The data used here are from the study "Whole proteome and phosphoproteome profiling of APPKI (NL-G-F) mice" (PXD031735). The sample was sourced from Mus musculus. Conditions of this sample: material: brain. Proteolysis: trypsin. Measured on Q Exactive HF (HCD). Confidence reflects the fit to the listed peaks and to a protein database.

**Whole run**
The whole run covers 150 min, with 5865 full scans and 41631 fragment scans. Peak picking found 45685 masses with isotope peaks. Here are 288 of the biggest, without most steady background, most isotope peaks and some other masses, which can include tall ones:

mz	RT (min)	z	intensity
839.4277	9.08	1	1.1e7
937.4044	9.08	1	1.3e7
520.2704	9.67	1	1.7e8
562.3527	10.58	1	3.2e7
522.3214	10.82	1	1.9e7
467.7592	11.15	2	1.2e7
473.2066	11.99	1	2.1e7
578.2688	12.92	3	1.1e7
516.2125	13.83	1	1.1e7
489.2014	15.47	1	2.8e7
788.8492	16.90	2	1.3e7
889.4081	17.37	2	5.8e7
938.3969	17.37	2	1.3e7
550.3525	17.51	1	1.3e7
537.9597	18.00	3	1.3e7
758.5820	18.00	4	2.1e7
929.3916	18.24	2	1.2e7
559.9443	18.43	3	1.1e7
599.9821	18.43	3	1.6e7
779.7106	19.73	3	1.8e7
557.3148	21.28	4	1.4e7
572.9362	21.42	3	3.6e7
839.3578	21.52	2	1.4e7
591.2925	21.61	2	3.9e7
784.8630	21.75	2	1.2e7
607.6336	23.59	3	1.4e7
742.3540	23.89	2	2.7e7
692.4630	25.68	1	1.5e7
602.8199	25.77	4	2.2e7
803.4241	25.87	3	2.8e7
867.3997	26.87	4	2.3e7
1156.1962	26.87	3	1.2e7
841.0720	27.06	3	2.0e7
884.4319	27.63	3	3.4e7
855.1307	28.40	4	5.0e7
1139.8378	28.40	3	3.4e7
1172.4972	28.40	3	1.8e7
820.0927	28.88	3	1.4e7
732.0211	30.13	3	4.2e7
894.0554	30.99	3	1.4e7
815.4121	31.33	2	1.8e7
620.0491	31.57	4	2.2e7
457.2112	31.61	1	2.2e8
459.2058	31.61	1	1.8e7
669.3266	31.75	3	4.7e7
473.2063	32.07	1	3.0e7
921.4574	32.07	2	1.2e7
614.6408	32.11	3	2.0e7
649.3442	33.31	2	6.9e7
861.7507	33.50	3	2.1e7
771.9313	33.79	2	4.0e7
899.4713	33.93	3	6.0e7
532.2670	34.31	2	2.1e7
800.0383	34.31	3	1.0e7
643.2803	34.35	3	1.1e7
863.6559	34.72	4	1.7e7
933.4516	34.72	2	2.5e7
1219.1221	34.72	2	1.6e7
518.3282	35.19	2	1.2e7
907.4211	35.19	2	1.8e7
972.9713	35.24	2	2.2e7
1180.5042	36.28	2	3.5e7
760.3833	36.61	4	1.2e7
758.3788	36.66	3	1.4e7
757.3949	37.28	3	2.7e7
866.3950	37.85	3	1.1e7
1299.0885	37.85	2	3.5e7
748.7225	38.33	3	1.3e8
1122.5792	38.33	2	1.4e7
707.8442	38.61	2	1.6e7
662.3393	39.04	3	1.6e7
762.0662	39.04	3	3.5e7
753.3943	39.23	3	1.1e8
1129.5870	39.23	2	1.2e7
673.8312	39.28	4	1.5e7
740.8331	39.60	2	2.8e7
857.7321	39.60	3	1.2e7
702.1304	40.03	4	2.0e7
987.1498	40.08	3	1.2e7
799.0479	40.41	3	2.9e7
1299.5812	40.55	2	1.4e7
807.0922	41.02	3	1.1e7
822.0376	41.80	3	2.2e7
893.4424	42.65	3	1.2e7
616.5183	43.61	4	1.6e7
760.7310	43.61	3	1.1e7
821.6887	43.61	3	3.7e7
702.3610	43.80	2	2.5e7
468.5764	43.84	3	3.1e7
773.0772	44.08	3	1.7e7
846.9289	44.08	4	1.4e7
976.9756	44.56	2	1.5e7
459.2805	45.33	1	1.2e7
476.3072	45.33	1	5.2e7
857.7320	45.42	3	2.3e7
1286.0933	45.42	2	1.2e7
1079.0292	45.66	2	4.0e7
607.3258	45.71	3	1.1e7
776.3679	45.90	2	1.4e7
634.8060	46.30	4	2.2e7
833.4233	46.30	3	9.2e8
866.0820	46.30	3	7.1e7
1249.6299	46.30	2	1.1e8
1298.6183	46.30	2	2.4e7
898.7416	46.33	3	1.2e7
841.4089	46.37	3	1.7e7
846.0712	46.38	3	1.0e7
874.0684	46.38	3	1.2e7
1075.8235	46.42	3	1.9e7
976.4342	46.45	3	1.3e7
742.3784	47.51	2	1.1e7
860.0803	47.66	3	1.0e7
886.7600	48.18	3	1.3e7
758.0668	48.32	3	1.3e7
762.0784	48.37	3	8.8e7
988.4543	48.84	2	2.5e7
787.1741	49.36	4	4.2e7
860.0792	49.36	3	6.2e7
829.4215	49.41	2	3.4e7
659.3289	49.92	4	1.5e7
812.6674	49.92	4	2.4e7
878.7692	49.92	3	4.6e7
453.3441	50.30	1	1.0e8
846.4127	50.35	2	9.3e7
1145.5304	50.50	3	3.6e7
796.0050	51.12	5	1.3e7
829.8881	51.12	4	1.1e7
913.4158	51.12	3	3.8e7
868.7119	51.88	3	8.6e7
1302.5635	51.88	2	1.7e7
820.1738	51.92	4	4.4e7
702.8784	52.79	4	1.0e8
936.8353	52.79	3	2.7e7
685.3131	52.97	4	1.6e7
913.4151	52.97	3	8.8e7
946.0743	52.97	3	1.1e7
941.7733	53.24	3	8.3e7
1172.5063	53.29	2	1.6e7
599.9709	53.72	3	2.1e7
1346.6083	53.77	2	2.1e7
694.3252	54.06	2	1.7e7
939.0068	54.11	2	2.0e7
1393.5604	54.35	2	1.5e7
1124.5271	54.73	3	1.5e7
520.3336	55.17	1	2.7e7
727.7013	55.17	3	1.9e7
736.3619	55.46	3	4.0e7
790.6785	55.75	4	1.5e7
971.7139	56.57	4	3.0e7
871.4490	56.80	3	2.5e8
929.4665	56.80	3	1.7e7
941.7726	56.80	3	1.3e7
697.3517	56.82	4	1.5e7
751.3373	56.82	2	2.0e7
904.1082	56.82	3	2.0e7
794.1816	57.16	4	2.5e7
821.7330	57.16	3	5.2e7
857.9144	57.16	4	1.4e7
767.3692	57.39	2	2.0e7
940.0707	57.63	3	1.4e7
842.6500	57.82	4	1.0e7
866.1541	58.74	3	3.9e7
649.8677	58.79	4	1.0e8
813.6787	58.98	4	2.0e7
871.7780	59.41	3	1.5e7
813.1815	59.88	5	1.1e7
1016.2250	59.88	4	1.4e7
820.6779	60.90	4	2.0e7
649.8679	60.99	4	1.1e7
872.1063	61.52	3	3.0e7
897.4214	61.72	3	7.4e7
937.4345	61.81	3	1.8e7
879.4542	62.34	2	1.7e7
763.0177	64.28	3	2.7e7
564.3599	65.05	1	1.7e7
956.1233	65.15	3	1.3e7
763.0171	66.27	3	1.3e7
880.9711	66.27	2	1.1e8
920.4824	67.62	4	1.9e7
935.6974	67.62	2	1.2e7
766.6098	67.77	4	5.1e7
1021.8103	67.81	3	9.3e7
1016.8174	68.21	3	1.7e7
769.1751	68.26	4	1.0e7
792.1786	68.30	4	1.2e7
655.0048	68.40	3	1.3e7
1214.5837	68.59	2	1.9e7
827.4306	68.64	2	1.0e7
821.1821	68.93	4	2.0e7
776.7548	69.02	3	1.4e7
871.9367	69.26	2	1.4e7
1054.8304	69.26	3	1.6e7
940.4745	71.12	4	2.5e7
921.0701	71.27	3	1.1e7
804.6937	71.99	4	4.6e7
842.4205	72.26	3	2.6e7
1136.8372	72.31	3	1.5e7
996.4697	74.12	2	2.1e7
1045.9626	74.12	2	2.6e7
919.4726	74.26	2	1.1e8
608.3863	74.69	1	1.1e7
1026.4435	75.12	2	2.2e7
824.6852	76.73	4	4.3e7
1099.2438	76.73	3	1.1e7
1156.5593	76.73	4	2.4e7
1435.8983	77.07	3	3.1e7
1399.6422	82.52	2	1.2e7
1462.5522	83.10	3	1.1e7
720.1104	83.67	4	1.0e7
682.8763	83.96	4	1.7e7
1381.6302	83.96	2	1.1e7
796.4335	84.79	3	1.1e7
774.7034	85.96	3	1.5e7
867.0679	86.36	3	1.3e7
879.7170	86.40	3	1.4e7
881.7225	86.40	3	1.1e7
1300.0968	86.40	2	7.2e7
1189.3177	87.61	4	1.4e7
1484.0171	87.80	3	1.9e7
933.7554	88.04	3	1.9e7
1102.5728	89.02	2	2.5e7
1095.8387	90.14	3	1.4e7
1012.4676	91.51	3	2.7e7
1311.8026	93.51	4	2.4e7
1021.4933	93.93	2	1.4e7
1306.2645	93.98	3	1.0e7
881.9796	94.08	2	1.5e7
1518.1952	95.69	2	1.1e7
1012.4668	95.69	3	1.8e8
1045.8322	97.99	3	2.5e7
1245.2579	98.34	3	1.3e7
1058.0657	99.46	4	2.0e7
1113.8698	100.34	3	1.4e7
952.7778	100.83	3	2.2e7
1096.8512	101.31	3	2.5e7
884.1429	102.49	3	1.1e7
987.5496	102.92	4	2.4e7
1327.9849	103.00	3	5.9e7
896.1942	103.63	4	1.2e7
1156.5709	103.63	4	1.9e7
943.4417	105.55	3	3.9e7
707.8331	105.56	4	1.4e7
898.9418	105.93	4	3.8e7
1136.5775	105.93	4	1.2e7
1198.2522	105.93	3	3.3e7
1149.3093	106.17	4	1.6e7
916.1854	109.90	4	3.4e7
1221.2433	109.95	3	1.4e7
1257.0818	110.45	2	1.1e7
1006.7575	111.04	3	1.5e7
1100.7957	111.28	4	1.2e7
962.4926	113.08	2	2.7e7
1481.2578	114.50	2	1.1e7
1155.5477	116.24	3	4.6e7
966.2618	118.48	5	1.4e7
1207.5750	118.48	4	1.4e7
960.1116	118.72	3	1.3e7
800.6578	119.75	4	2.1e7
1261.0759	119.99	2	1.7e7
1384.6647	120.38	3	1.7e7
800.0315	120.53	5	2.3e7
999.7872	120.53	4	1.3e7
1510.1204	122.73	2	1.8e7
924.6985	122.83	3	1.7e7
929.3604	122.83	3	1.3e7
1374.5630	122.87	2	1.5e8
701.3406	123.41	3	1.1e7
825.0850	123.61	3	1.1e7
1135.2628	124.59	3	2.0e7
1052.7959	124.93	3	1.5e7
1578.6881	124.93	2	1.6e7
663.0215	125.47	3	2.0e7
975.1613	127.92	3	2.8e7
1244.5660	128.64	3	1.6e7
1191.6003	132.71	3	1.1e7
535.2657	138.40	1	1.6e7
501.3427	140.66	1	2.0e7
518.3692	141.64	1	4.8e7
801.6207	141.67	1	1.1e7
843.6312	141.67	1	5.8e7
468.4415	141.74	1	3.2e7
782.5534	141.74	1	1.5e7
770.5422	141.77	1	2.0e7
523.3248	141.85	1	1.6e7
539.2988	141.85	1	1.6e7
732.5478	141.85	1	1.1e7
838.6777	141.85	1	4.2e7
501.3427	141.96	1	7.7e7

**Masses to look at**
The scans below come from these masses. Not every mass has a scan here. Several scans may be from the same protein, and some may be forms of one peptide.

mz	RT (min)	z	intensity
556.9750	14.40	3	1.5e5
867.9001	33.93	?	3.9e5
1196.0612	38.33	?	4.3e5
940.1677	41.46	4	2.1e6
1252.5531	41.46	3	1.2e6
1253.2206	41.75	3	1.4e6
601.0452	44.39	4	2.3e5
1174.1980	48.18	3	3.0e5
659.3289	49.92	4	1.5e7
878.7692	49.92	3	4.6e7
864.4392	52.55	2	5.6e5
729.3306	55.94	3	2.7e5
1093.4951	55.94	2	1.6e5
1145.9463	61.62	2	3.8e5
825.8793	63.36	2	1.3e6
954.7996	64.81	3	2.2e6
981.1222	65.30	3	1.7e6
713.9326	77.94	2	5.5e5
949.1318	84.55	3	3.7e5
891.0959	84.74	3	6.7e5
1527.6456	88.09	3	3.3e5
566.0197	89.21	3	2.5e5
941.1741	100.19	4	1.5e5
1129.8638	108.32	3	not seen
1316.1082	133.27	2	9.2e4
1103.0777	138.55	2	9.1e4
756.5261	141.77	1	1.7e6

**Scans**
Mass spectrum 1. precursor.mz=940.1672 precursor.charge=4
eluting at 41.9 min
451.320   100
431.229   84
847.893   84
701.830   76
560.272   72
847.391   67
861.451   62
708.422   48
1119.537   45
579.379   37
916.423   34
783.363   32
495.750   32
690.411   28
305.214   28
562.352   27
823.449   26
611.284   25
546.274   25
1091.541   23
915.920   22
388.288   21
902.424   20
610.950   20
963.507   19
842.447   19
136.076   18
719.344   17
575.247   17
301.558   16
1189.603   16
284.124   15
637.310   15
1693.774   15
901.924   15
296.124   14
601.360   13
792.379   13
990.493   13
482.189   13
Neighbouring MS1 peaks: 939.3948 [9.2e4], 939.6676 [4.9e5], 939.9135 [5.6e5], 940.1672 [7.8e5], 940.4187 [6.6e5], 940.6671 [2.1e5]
Candidates:
#1 [TMTpro]-RGGGGGDEEPGEYQHIQTES[Phospho]PES[Phospho]ADEQK[TMTpro] with an M+2 precursor, highly likely
#2 [TMTpro]-RGGGGGDEEPGEYQHIQT[Phospho]ESPES[Phospho]ADEQK[TMTpro] with an M+2 precursor, less likely
Localization is not certain.
Peak annotations under the best match: y1 = 451.32, b7^2 = 431.23, b14^2 isotope = 847.89, b12^2 = 701.83, b9^2 = 560.27, b14^2 = 847.39, b7 = 861.45, y3 = 708.42, b9 = 1119.54, y2 = 579.38, b15^2 isotope = 916.42, b13^2 = 783.36, b8^2 = 495.75, y3-H2O = 690.41, whole tag = 305.21, y2-NH3 = 562.35, y4 = 823.45, b15^3 isotope = 611.28, a9 = 1091.54, b15^2 = 915.92, b15^3 = 610.95, y6-H3PO4 = 963.51, imm(Y) = 136.08, internal-PGEYQ = 575.25, y8-H3PO4 = 1189.60, internal-EPG = 284.12, b11^2 = 637.31, b14 = 1693.77, b8 = 990.49

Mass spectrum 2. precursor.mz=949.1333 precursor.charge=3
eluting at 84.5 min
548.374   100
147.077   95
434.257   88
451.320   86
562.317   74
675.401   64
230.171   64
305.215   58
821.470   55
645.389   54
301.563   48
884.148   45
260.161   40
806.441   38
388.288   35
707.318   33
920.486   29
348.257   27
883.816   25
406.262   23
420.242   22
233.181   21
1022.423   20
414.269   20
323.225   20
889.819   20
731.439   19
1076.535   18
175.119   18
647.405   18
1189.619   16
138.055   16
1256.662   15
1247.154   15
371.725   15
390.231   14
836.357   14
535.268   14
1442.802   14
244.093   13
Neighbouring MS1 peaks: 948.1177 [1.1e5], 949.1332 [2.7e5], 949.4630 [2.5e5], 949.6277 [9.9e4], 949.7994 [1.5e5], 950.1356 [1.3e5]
Candidates:
#1 [TMTpro]-EQLMNSS[Phospho]LGSGTASLRS[Phospho]NPK[TMTpro], less likely
#2 [TMTpro]-EQLMNS[Phospho]SLGSGTASLRS[Phospho]NPK[TMTpro], less likely
#3 [TMTpro]-EQLMNSSLGS[Phospho]GTASLRS[Phospho]NPK[TMTpro], less likely
#4 [TMTpro]-EQLMNSSLGSGT[Phospho]ASLRS[Phospho]NPK[TMTpro], less likely
Localization is not certain.
Peak annotations under the best match: y2 = 548.37, b1 = 434.26, y1 = 451.32, b2 = 562.32, b3 = 675.40, whole tag = 305.22, y3-NH3 = 645.39, b4 = 806.44, b5 = 920.49, a1 = 406.26, y4-H3PO4 = 731.44, b7-H3PO4 = 1076.54, a3 = 647.41, b8-H3PO4 = 1189.62, y8 = 1256.66

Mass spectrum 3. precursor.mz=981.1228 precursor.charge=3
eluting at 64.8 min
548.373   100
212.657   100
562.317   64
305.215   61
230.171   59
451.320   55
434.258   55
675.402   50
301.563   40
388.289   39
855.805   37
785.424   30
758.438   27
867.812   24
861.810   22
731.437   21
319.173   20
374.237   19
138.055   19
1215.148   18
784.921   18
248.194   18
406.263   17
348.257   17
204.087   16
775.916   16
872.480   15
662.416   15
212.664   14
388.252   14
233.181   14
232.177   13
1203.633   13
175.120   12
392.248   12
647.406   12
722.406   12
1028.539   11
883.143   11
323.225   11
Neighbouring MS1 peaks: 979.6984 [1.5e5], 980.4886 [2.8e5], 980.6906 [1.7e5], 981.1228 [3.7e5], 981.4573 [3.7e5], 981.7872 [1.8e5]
Candidates:
#1 [TMTpro]-EQLM[Oxidation]NS[Phospho]SLGSGTAS[Phospho]LRS[Phospho]NPK[TMTpro], less likely
#2 [TMTpro]-EQLM[Oxidation]NS[Phospho]S[Phospho]LGSGTASLRS[Phospho]NPK[TMTpro], less likely
#3 [TMTpro]-EQLM[Oxidation]NS[Phospho]SLGS[Phospho]GTASLRS[Phospho]NPK[TMTpro], less likely
#4 [TMTpro]-EQLM[Oxidation]NS[Phospho]SLGSGT[Phospho]ASLRS[Phospho]NPK[TMTpro], less likely
Localization is not certain.
Peak annotations under the best match: y2 = 548.37, b2 = 562.32, whole tag = 305.22, y1 = 451.32, b1 = 434.26, b3 = 675.40, b4-CH4SO = 758.44, y4-H3PO4 = 731.44, a1 = 406.26, b5-CH4SO = 872.48, y3 = 662.42, a3 = 647.41

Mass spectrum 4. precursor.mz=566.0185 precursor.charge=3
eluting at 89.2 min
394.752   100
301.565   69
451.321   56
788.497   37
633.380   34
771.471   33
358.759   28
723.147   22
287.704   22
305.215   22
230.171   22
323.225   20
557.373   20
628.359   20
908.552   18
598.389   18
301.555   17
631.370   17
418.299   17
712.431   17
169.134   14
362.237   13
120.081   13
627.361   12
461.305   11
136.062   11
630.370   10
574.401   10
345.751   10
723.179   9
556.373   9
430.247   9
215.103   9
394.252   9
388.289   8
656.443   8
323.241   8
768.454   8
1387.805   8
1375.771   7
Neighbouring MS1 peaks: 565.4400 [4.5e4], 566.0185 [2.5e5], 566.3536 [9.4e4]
Candidates:
#1 [TMTpro]-LRVDPVNFK[TMTpro], almost certain
Peak annotations: b4^2 = 394.75, y1 = 451.32, b4 = 788.50, b4-NH3 = 771.47, b2^2 = 287.70, whole tag = 305.22, b2-NH3 = 557.37, y5 = 908.55, y2 = 598.39, y8-NH3^2 = 631.37, b1 = 418.30, y3 = 712.43, imm(F) = 120.08, b2 = 574.40, internal-VD = 215.10, b3-NH3 = 656.44

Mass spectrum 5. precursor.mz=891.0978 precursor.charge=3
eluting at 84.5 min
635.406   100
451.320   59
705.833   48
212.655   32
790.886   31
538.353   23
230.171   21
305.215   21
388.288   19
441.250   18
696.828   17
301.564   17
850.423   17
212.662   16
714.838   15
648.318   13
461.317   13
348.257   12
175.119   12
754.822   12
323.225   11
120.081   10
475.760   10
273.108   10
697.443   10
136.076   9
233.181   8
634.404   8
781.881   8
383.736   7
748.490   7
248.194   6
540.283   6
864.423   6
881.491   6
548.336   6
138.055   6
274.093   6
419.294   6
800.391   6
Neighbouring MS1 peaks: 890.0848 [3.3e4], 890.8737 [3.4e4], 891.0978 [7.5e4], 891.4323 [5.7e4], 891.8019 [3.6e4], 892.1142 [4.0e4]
Candidates:
#1 [TMTpro]-RVHS[Phospho]DS[Phospho]ETDDIGFIPSK[TMTpro], about even
#2 [TMTpro]-RVHS[Phospho]DSET[Phospho]DDIGFIPSK[TMTpro], about even
Localization is not certain.
Peak annotations under the best match: y3 = 635.41, y1 = 451.32, y2 = 538.35, whole tag = 305.22, b5-H3PO4^2 = 441.25, b1 = 461.32, b10-H3PO4^2 = 754.82, imm(F) = 120.08, b3 = 697.44, b4-H3PO4^2 = 383.74, y4 = 748.49, b5-H3PO4 = 881.49

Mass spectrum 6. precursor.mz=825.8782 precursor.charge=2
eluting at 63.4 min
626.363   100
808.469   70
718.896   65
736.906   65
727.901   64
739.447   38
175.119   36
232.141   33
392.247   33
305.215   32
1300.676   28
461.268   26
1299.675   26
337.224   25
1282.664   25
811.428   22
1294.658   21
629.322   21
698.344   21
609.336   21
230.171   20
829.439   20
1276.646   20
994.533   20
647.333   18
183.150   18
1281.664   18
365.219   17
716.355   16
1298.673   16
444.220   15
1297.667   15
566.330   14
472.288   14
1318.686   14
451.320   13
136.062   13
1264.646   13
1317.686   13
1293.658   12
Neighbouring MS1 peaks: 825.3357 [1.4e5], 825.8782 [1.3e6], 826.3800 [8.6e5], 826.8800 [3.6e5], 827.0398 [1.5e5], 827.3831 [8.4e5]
Candidates:
#1 [TMTpro]-SS[Phospho]ADS[Phospho]LPGPISR, almost certain
Peak annotations: y6 = 626.36, y8-H3PO4 = 808.47, y7 = 739.45, y1 = 175.12, b1 = 392.25, whole tag = 305.22, b2-H3PO4 = 461.27, y6-NH3 = 609.34, y10-H3PO4 = 994.53, b4-H3PO4 = 647.33, internal-LPGP = 365.22, y4 = 472.29

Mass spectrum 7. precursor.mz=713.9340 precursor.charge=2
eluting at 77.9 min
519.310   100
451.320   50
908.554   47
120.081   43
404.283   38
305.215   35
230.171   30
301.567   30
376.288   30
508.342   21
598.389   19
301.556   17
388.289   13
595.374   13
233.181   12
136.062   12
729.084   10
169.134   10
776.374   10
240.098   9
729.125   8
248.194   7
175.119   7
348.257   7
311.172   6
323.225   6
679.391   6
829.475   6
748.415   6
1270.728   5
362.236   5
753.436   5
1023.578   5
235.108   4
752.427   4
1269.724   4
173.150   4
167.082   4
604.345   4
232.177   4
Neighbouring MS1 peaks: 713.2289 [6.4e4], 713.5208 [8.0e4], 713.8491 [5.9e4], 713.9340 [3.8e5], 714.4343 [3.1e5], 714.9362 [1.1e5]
Against scan 4, this peptide measures about 269.18 Da lighter. The peaks in common include scan 4's y1, y2 and y5. Moved by the same mass: scan 4's b4 to 519.31 (b2 here).
Candidates:
#1 [TMTpro]-VDPVNFK[TMTpro], about even
Peak annotations: b2 = 519.31, y1 = 451.32, y5 = 908.55, imm(F) = 120.08, b1 = 404.28, whole tag = 305.22, a1 = 376.29, y2 = 598.39, internal-PVN = 311.17, b5 = 829.48, y6 = 1023.58

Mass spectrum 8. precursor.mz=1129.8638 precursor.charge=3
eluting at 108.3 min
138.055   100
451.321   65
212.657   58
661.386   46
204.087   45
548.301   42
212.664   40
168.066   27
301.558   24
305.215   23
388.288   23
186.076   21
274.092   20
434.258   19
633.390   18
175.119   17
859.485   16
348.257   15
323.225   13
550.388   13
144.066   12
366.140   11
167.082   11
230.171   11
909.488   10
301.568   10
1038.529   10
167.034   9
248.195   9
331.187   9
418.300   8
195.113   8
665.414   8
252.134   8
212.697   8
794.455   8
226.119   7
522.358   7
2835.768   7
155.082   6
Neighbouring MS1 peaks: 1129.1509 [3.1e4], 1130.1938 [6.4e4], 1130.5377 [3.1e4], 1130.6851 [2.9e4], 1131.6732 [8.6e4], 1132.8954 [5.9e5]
Candidates:
#1 [TMTpro]-ENIPTPALES[Phospho]TESSNTT[Phospho]IEDEDVK[TMTpro], less likely
#2 [TMTpro]-ENIPTPALES[Phospho]TESSNT[Phospho]TIEDEDVK[TMTpro], less likely
#3 [TMTpro]-ENIPTPALES[Phospho]TES[Phospho]SNTTIEDEDVK[TMTpro], less likely
#4 [TMTpro]-ENIPTPALES[Phospho]TESS[Phospho]NTTIEDEDVK[TMTpro], less likely
Localization is not certain.
Peak annotations under the best match: y1 = 451.32, b3 = 661.39, b2 = 548.30, whole tag = 305.22, b1 = 434.26, a3 = 633.39, b5 = 859.49, y2 = 550.39, y5 = 909.49, y6 = 1038.53, y3 = 665.41, y4 = 794.46

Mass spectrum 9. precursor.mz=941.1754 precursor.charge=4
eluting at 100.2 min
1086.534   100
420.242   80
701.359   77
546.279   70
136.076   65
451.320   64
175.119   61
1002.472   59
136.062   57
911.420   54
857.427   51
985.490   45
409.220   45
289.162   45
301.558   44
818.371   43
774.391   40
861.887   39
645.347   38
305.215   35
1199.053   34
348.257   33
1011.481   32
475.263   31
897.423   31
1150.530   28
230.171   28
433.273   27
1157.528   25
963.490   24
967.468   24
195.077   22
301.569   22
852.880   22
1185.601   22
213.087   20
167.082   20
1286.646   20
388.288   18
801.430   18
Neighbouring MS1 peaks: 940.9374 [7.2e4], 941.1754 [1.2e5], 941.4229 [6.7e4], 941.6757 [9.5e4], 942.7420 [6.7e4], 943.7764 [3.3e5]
Candidates:
#1 [TMTpro]-DWGS[Phospho]SSGSQGREDSVLSYETVTQM[Oxidation]EVHYAR, about even
#2 [TMTpro]-DWGSS[Phospho]SGSQGREDSVLSYETVTQM[Oxidation]EVHYAR, less likely
#3 [TMTpro]-DWGSSS[Phospho]GSQGREDSVLSYETVTQM[Oxidation]EVHYAR, less likely
Localization is not certain.
Peak annotations under the best match: y9-CH4SO = 1086.53, b1 = 420.24, y4 = 546.28, imm(Y) = 136.08, y1 = 175.12, b15-H3PO4^2 = 911.42, y7-CH4SO = 857.43, y8-CH4SO = 985.49, y3 = 409.22, b13-H3PO4^2 = 818.37, y6 = 774.39, b14-H3PO4^2 = 861.89, y5 = 645.35, whole tag = 305.22, b17-H3PO4^2 = 1011.48, y9 = 1150.53, b19-H3PO4^2 = 1157.53, y10-CH4SO = 1185.60, y11-CH4SO = 1286.65

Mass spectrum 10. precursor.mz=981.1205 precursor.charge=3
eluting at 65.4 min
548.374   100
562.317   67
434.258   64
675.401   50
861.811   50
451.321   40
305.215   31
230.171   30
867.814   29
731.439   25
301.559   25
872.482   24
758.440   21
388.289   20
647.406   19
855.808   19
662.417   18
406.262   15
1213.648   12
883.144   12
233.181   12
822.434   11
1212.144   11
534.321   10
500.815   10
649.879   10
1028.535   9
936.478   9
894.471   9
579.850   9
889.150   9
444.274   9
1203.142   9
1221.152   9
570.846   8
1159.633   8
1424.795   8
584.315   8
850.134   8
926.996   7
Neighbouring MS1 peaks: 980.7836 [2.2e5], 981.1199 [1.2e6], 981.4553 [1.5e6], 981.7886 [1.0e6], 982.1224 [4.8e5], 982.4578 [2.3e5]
Candidates:
#1 [TMTpro]-EQLM[Oxidation]NS[Phospho]SLGSGTAS[Phospho]LRS[Phospho]NPK[TMTpro], less likely
#2 [TMTpro]-EQLM[Oxidation]NSS[Phospho]LGSGTAS[Phospho]LRS[Phospho]NPK[TMTpro], less likely
#3 [TMTpro]-EQLM[Oxidation]NS[Phospho]S[Phospho]LGSGTASLRS[Phospho]NPK[TMTpro], less likely
#4 [TMTpro]-EQLM[Oxidation]NS[Phospho]SLGSGT[Phospho]ASLRS[Phospho]NPK[TMTpro], less likely
Localization is not certain.
Peak annotations under the best match: y2 = 548.37, b2 = 562.32, b1 = 434.26, b3 = 675.40, y1 = 451.32, whole tag = 305.22, y4-H3PO4 = 731.44, b5-CH4SO = 872.48, b4-CH4SO = 758.44, a3 = 647.41, y3 = 662.42, a1 = 406.26, b4 = 822.43, a2 = 534.32, y6-H3PO4^2 = 500.82, b5 = 936.48, y5-H3PO4^2 = 444.27, y7-H3PO4^2 = 584.32

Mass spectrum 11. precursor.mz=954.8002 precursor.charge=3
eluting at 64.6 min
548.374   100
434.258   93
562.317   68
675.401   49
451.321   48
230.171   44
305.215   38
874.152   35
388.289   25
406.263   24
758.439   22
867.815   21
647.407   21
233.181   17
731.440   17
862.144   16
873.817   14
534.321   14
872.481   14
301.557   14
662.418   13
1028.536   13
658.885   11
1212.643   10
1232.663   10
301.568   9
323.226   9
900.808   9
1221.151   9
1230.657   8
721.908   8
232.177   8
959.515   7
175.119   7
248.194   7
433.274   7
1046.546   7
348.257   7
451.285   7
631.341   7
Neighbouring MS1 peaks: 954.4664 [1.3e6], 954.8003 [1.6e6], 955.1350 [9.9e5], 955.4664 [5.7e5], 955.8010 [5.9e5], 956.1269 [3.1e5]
Candidates:
#1 [TMTpro]-EQLM[Oxidation]NS[Phospho]SLGSGTASLRS[Phospho]NPK[TMTpro] with an M+1 precursor, less likely
#2 [TMTpro]-EQLM[Oxidation]NSS[Phospho]LGSGTASLRS[Phospho]NPK[TMTpro] with an M+1 precursor, less likely
#3 [TMTpro]-EQLM[Oxidation]NSSLGS[Phospho]GTASLRS[Phospho]NPK[TMTpro] with an M+1 precursor, less likely
#4 [TMTpro]-EQLM[Oxidation]NS[Phospho]SLGSGTAS[Phospho]LRSNPK[TMTpro] with an M+1 precursor, less likely
Localization is not certain.
Peak annotations under the best match: y2 = 548.37, b1 = 434.26, b2 = 562.32, b3 = 675.40, y1 = 451.32, whole tag = 305.22, a1 = 406.26, b4-CH4SO = 758.44, a3 = 647.41, y4-H3PO4 = 731.44, a2 = 534.32, b5-CH4SO = 872.48, y3 = 662.42, y10-H3PO4^2 = 658.89

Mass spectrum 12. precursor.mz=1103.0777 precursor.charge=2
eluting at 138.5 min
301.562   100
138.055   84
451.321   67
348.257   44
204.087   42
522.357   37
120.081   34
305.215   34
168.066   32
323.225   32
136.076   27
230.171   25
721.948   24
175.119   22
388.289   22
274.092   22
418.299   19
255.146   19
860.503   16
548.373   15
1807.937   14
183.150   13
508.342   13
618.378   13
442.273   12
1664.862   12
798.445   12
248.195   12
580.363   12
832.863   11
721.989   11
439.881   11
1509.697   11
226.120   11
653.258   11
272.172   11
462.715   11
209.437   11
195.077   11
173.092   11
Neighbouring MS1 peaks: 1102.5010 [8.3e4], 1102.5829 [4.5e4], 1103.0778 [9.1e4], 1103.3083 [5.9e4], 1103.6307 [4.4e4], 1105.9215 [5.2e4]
Candidates: unknown

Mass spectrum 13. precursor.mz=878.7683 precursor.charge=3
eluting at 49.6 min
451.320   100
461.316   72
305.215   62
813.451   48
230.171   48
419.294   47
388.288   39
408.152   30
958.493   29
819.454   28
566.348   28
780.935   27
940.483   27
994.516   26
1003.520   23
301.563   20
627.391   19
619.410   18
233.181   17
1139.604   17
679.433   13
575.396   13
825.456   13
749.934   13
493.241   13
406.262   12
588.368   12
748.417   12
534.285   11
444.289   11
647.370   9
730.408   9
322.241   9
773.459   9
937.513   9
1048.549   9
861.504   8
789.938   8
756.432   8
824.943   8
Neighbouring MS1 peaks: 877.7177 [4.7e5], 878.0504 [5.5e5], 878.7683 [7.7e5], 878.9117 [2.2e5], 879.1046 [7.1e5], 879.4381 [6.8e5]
Candidates:
#1 [TMTpro]-RPS[Phospho]ES[Phospho]DK[TMTpro]EEELDK[TMTpro], almost certain
Peak annotations: y1 = 451.32, b1 = 461.32, whole tag = 305.22, y2 = 566.35, b3-H3PO4 = 627.39, y3 = 679.43, y7^2 = 749.93, y5 = 937.51, y6-H2O = 1048.55, b4-H3PO4 = 756.43

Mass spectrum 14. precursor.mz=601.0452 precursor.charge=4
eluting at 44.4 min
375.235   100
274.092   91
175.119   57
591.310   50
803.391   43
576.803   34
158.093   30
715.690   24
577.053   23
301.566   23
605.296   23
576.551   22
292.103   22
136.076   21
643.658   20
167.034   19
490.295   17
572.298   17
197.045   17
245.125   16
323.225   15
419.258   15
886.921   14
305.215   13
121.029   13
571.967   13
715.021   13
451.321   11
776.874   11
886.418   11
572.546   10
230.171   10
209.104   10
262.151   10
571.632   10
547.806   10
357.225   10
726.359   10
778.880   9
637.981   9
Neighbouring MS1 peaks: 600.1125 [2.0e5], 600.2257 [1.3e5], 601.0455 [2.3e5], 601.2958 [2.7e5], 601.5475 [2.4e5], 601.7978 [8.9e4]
Candidates:
#1 [TMTpro]-NAHS[Phospho]RLESYRPDTDLSR, almost certain
Peak annotations: y3 = 375.24, y1 = 175.12, y5 = 591.31, y7 = 803.39, p-H3PO4^4 isotope = 576.80, y1-NH3 = 158.09, p-H3PO4^4 2nd isotope = 577.05, y10^2 = 605.30, p-H3PO4^4 = 576.55, imm(Y) = 136.08, b2 = 490.30, y2-NH3 = 245.13, b1 = 419.26, whole tag = 305.22, internal-AH = 209.10, y2 = 262.15, b7-H3PO4^2 = 547.81, y3-H2O = 357.23, y12^2 = 726.36

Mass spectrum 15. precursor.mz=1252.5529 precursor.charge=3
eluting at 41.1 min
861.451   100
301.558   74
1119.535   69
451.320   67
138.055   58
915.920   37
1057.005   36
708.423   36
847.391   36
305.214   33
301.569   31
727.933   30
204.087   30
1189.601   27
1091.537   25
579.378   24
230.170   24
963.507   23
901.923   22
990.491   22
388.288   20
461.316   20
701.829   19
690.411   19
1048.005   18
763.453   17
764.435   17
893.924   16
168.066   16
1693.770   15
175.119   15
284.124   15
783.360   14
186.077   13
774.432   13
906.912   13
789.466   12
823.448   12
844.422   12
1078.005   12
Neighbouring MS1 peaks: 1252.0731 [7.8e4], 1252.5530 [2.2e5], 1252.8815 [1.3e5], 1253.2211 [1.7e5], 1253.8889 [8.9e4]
Candidates:
#1 [TMTpro]-RGGGGGDEEPGEYQHIQT[Phospho]ESPES[Phospho]ADEQK[TMTpro], more likely than not
#2 [TMTpro]-RGGGGGDEEPGEYQHIQTES[Phospho]PES[Phospho]ADEQK[TMTpro], less likely
Localization is not certain.
Peak annotations under the best match: b7 = 861.45, b9 = 1119.54, y1 = 451.32, b15^2 = 915.92, y3 = 708.42, b14^2 = 847.39, whole tag = 305.21, y8-H3PO4 = 1189.60, a9 = 1091.54, y2 = 579.38, y6-H3PO4 = 963.51, b8 = 990.49, b1 = 461.32, b12^2 = 701.83, y3-H2O = 690.41, b14 = 1693.77, internal-EPG = 284.12, b13^2 = 783.36, b15-H2O^2 = 906.91, y4 = 823.45, b7-NH3 = 844.42, b18-H3PO4^2 = 1078.01

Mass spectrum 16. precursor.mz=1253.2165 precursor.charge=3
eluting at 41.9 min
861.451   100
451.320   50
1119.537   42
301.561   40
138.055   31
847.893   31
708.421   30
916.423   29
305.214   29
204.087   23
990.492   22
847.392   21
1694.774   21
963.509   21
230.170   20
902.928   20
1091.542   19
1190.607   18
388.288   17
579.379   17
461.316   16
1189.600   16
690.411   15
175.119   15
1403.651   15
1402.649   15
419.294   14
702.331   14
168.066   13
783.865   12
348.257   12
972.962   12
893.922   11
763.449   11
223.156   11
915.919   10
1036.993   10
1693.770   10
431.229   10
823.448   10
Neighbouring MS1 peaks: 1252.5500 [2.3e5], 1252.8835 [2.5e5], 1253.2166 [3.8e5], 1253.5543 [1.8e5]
Candidates:
#1 [TMTpro]-RGGGGGDEEPGEYQHIQTES[Phospho]PES[Phospho]ADEQK[TMTpro] with an M+2 precursor, more likely than not
#2 [TMTpro]-RGGGGGDEEPGEYQHIQT[Phospho]ESPES[Phospho]ADEQK[TMTpro] with an M+2 precursor, less likely
Localization is not certain.
Peak annotations under the best match: b7 = 861.45, y1 = 451.32, b9 = 1119.54, b14^2 isotope = 847.89, y3 = 708.42, b15^2 isotope = 916.42, whole tag = 305.21, b8 = 990.49, b14^2 = 847.39, b14 isotope = 1694.77, y6-H3PO4 = 963.51, a9 = 1091.54, y8-H3PO4 isotope = 1190.61, y2 = 579.38, b1 = 461.32, y8-H3PO4 = 1189.60, y3-H2O = 690.41, b12 isotope = 1403.65, b12 = 1402.65, b15^2 = 915.92, b14 = 1693.77, b7^2 = 431.23, y4 = 823.45

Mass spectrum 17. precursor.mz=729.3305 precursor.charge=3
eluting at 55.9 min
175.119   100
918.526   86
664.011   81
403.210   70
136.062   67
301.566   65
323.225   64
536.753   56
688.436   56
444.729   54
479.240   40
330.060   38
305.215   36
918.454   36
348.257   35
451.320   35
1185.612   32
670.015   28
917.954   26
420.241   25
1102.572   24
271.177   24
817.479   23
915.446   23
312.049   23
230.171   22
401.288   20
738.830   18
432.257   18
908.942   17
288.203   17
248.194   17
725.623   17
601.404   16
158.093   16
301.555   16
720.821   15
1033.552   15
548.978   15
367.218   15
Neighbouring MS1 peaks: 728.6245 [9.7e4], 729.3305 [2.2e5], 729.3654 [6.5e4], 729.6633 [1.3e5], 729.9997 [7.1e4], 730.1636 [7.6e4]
Candidates:
#1 [TMTpro]-DRGGDT[Phospho]S[Phospho]DTESSIIIR, almost certain
Peak annotations: y1 = 175.12, y8 = 918.53, b5^2 = 403.21, y6 = 688.44, b6-H3PO4^2 = 444.73, whole tag = 305.22, b1 = 420.24, y10-H3PO4 = 1102.57, y2-NH3 = 271.18, y7 = 817.48, y3 = 401.29, y2 = 288.20, y5 = 601.40, y1-NH3 = 158.09, y9 = 1033.55

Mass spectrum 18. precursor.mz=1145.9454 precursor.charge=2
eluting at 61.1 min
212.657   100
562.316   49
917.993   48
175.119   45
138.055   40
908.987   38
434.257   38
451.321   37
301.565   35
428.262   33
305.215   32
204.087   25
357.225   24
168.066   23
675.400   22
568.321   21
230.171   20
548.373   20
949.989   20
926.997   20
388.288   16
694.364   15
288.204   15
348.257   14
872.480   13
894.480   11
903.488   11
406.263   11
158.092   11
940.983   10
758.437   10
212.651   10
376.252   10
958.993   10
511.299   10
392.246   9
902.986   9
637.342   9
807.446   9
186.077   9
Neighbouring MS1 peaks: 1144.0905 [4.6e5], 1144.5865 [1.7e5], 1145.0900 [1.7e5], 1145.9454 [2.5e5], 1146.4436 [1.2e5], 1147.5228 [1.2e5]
Candidates:
#1 [TMTpro]-EQLM[Oxidation]NS[Phospho]S[Phospho]LGS[Phospho]GTAS[Phospho]LR, less likely
#2 [TMTpro]-EQLM[Oxidation]NS[Phospho]SLGS[Phospho]GT[Phospho]AS[Phospho]LR, less likely
#3 [TMTpro]-EQLM[Oxidation]NS[Phospho]S[Phospho]LGSGT[Phospho]AS[Phospho]LR, less likely
#4 [TMTpro]-EQLM[Oxidation]NSS[Phospho]LGS[Phospho]GT[Phospho]AS[Phospho]LR, less likely
Localization is not certain.
Peak annotations under the best match: b2 = 562.32, y1 = 175.12, b1 = 434.26, y4-H3PO4 = 428.26, whole tag = 305.22, y3-H3PO4 = 357.23, b3 = 675.40, y2 = 288.20, b5-CH4SO = 872.48, a1 = 406.26, y1-NH3 = 158.09, b4-CH4SO = 758.44

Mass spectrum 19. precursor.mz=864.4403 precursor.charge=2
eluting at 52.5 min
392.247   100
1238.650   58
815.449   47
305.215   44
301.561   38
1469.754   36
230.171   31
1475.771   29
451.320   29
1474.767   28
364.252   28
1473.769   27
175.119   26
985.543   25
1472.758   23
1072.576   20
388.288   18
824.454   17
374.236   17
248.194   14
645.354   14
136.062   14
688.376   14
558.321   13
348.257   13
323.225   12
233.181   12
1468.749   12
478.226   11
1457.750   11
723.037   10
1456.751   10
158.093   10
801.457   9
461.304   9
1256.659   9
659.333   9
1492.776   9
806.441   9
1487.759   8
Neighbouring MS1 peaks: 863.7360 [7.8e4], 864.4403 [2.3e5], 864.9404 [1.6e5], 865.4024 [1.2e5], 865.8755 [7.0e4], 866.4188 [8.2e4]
Candidates:
#1 [TMTpro]-SPS[Phospho]SPSLGSLQQR, highly likely
#2 [TMTpro]-S[Phospho]PSSPSLGSLQQR, less likely
Localization is not certain.
Peak annotations under the best match: b1 = 392.25, y12-H3PO4 = 1238.65, p-H3PO4^2 = 815.45, whole tag = 305.22, a1 = 364.25, y1 = 175.12, y9 = 985.54, y10 = 1072.58, b4-H3PO4 = 645.35, y6 = 688.38, b3-H3PO4 = 558.32, y1-NH3 = 158.09, y7 = 801.46, a2 = 461.30

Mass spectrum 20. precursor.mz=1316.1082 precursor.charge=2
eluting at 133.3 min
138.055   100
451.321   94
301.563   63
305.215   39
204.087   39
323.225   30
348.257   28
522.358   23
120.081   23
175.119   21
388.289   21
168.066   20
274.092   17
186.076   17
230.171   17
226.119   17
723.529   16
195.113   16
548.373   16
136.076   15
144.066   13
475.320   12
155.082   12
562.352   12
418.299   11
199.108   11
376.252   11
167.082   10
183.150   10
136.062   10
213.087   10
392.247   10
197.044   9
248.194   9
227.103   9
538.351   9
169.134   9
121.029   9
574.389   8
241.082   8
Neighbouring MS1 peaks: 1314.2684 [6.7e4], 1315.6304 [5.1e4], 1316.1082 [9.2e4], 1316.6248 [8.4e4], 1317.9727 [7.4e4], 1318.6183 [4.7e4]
Candidates: unidentified

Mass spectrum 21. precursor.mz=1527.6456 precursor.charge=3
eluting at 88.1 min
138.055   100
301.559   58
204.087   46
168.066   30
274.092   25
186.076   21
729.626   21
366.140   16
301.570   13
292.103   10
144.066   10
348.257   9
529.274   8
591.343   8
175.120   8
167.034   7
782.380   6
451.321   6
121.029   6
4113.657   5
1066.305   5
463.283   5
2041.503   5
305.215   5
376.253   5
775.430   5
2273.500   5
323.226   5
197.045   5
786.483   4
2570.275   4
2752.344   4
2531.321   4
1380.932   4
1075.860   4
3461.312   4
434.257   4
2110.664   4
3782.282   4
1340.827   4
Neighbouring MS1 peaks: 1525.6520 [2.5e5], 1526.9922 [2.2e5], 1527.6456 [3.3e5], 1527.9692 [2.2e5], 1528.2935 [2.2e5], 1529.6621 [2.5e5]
Candidates: no reliable match

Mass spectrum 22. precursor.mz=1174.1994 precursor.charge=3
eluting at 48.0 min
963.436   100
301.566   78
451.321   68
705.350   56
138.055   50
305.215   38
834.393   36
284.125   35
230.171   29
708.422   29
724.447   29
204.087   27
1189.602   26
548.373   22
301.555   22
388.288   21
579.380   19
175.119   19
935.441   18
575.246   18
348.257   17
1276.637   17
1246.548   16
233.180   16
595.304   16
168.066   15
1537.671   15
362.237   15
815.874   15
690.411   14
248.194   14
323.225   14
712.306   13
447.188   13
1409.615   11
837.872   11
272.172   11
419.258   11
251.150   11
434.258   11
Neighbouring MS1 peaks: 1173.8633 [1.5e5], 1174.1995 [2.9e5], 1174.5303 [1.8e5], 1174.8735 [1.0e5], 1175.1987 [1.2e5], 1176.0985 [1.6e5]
Candidates:
#1 [TMTpro]-GGGGGDEEPGEYQHIQTESPES[Phospho]ADEQK[TMTpro] with an M+1 precursor, almost certain
Peak annotations: b8 = 963.44, y1 = 451.32, b6 = 705.35, whole tag = 305.22, b7 = 834.39, internal-EPG = 284.13, y3 = 708.42, y8-H3PO4 = 1189.60, y2 = 579.38, a8 = 935.44, internal-PGEYQ = 575.25, y9-H3PO4 = 1276.64, b11 = 1246.55, y8-H3PO4^2 = 595.30, b13 = 1537.67, b1 = 362.24, y3-H2O = 690.41, internal-PGEYQH = 712.31, internal-PGEY = 447.19, b12 = 1409.62, b14^2 = 837.87, b2 = 419.26, internal-HI = 251.15

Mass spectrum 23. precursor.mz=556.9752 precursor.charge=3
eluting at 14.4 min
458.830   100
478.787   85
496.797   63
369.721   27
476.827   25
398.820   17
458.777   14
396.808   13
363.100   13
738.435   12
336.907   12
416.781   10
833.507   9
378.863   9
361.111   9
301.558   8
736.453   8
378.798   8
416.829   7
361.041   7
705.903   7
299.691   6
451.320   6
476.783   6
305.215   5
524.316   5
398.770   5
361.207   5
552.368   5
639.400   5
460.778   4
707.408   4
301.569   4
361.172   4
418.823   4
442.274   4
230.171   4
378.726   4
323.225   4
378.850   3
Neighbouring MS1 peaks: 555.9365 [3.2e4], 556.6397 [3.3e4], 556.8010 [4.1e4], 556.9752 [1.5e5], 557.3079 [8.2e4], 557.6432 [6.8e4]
Candidates:
#1 [TMTpro]-HGVGT[Phospho]PK[TMTpro]ER, almost certain
Peak annotations: b5-H3PO4^2 = 369.72, y5-H3PO4^2 = 458.78, b5-H3PO4 = 738.44, y4 = 833.51, y3 = 736.45, b3^2 = 299.69, whole tag = 305.22, p-H3PO4^3 = 524.32, b1 = 442.27

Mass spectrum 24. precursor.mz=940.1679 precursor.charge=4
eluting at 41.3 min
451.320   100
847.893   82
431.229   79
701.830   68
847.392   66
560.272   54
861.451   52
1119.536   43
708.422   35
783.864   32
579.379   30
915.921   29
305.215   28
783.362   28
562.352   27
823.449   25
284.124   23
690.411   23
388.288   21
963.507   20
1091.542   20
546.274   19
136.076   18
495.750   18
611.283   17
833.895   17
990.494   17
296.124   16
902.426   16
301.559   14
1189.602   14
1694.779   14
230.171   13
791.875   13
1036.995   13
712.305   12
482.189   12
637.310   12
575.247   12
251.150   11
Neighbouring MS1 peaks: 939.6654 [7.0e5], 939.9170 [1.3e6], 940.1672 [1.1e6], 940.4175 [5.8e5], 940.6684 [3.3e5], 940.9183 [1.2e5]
Candidates:
#1 [TMTpro]-RGGGGGDEEPGEYQHIQTES[Phospho]PES[Phospho]ADEQK[TMTpro] with an M+2 precursor, highly likely
#2 [TMTpro]-RGGGGGDEEPGEYQHIQT[Phospho]ESPES[Phospho]ADEQK[TMTpro] with an M+2 precursor, less likely
Localization is not certain.
Peak annotations under the best match: y1 = 451.32, b14^2 isotope = 847.89, b7^2 = 431.23, b12^2 = 701.83, b14^2 = 847.39, b9^2 = 560.27, b7 = 861.45, b9 = 1119.54, y3 = 708.42, b13^2 isotope = 783.86, y2 = 579.38, b15^2 = 915.92, whole tag = 305.22, b13^2 = 783.36, y2-NH3 = 562.35, y4 = 823.45, internal-EPG = 284.12, y3-H2O = 690.41, y6-H3PO4 = 963.51, a9 = 1091.54, imm(Y) = 136.08, b8^2 = 495.75, b8 = 990.49, y8-H3PO4 = 1189.60, internal-PGEYQH = 712.31, b11^2 = 637.31, internal-PGEYQ = 575.25, internal-HI = 251.15

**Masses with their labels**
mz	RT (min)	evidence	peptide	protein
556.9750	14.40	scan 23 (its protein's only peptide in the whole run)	[TMTpro]-HGVGT[Phospho]PK[TMTpro]ER	Zfp407 (rests on one peptide)
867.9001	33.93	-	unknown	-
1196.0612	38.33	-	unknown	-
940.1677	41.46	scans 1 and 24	[TMTpro]-RGGGGGDEEPGEYQHIQTES[Phospho]PES[Phospho]ADEQK[TMTpro] with an M+2 precursor (site uncertain)	Akap12
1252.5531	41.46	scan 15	[TMTpro]-RGGGGGDEEPGEYQHIQT[Phospho]ESPES[Phospho]ADEQK[TMTpro] (site uncertain)	Akap12
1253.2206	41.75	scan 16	[TMTpro]-RGGGGGDEEPGEYQHIQTES[Phospho]PES[Phospho]ADEQK[TMTpro] with an M+2 precursor (site uncertain)	Akap12
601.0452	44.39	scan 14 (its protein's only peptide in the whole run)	[TMTpro]-NAHS[Phospho]RLESYRPDTDLSR	Ccny (rests on one peptide)
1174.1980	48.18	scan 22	[TMTpro]-GGGGGDEEPGEYQHIQTESPES[Phospho]ADEQK[TMTpro] with an M+1 precursor	Akap12
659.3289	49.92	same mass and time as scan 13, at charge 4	[TMTpro]-RPS[Phospho]ES[Phospho]DK[TMTpro]EEELDK[TMTpro]	Akap12
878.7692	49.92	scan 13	[TMTpro]-RPS[Phospho]ES[Phospho]DK[TMTpro]EEELDK[TMTpro]	Akap12
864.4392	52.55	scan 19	[TMTpro]-SPS[Phospho]SPSLGSLQQR (site uncertain)	Clip3
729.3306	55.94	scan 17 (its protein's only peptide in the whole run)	[TMTpro]-DRGGDT[Phospho]S[Phospho]DTESSIIIR	Sp100 (rests on one peptide)
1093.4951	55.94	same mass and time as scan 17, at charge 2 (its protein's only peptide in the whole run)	[TMTpro]-DRGGDT[Phospho]S[Phospho]DTESSIIIR	Sp100 (rests on one peptide)
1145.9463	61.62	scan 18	[TMTpro]-EQLM[Oxidation]NS[Phospho]S[Phospho]LGS[Phospho]GTAS[Phospho]LR (site uncertain)	Dlg4
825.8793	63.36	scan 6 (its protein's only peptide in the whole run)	[TMTpro]-SS[Phospho]ADS[Phospho]LPGPISR	Ncoa5 (rests on one peptide)
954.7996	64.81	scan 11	[TMTpro]-EQLM[Oxidation]NS[Phospho]SLGSGTASLRS[Phospho]NPK[TMTpro] with an M+1 precursor (only a guess)	Dlg4, if the peptide is right
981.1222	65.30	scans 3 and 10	[TMTpro]-EQLM[Oxidation]NS[Phospho]SLGSGTAS[Phospho]LRS[Phospho]NPK[TMTpro] (only a guess)	Dlg4, if the peptide is right
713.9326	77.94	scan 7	[TMTpro]-VDPVNFK[TMTpro] (uncertain)	Hba (or a close relative), if the peptide is right
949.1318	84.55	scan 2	[TMTpro]-EQLMNSS[Phospho]LGSGTASLRS[Phospho]NPK[TMTpro] (only a guess)	Dlg4, if the peptide is right
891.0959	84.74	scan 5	[TMTpro]-RVHS[Phospho]DS[Phospho]ETDDIGFIPSK[TMTpro] (site uncertain)	Dlg4
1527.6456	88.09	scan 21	unknown	-
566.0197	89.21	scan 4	[TMTpro]-LRVDPVNFK[TMTpro]	Hba (or a close relative)
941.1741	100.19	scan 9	[TMTpro]-DWGS[Phospho]SSGSQGREDSVLSYETVTQM[Oxidation]EVHYAR (site uncertain)	Dlg4
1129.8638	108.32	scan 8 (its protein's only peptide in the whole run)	[TMTpro]-ENIPTPALES[Phospho]TESSNTT[Phospho]IEDEDVK[TMTpro] (only a guess)	Camk2d, if the peptide is right (rests on one peptide)
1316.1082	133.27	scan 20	unknown	-
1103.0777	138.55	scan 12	unknown	-
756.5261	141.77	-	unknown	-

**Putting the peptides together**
- Scans 1, 13, 15, 16, 22 and 24: 3 peptides of A-kinase anchor protein 12 (Akap12, Q9WTQ5). These scans cover residues 521-548 and 611-623 of its 1684 residues.
- Scans 5, 9 and 18: 3 peptides of Disks large homolog 4 (Dlg4, Q62108). These scans cover residues 409-424, 475-491 and 506-535 of its 724 residues. Scans 2, 3, 10 and 11 may belong here too.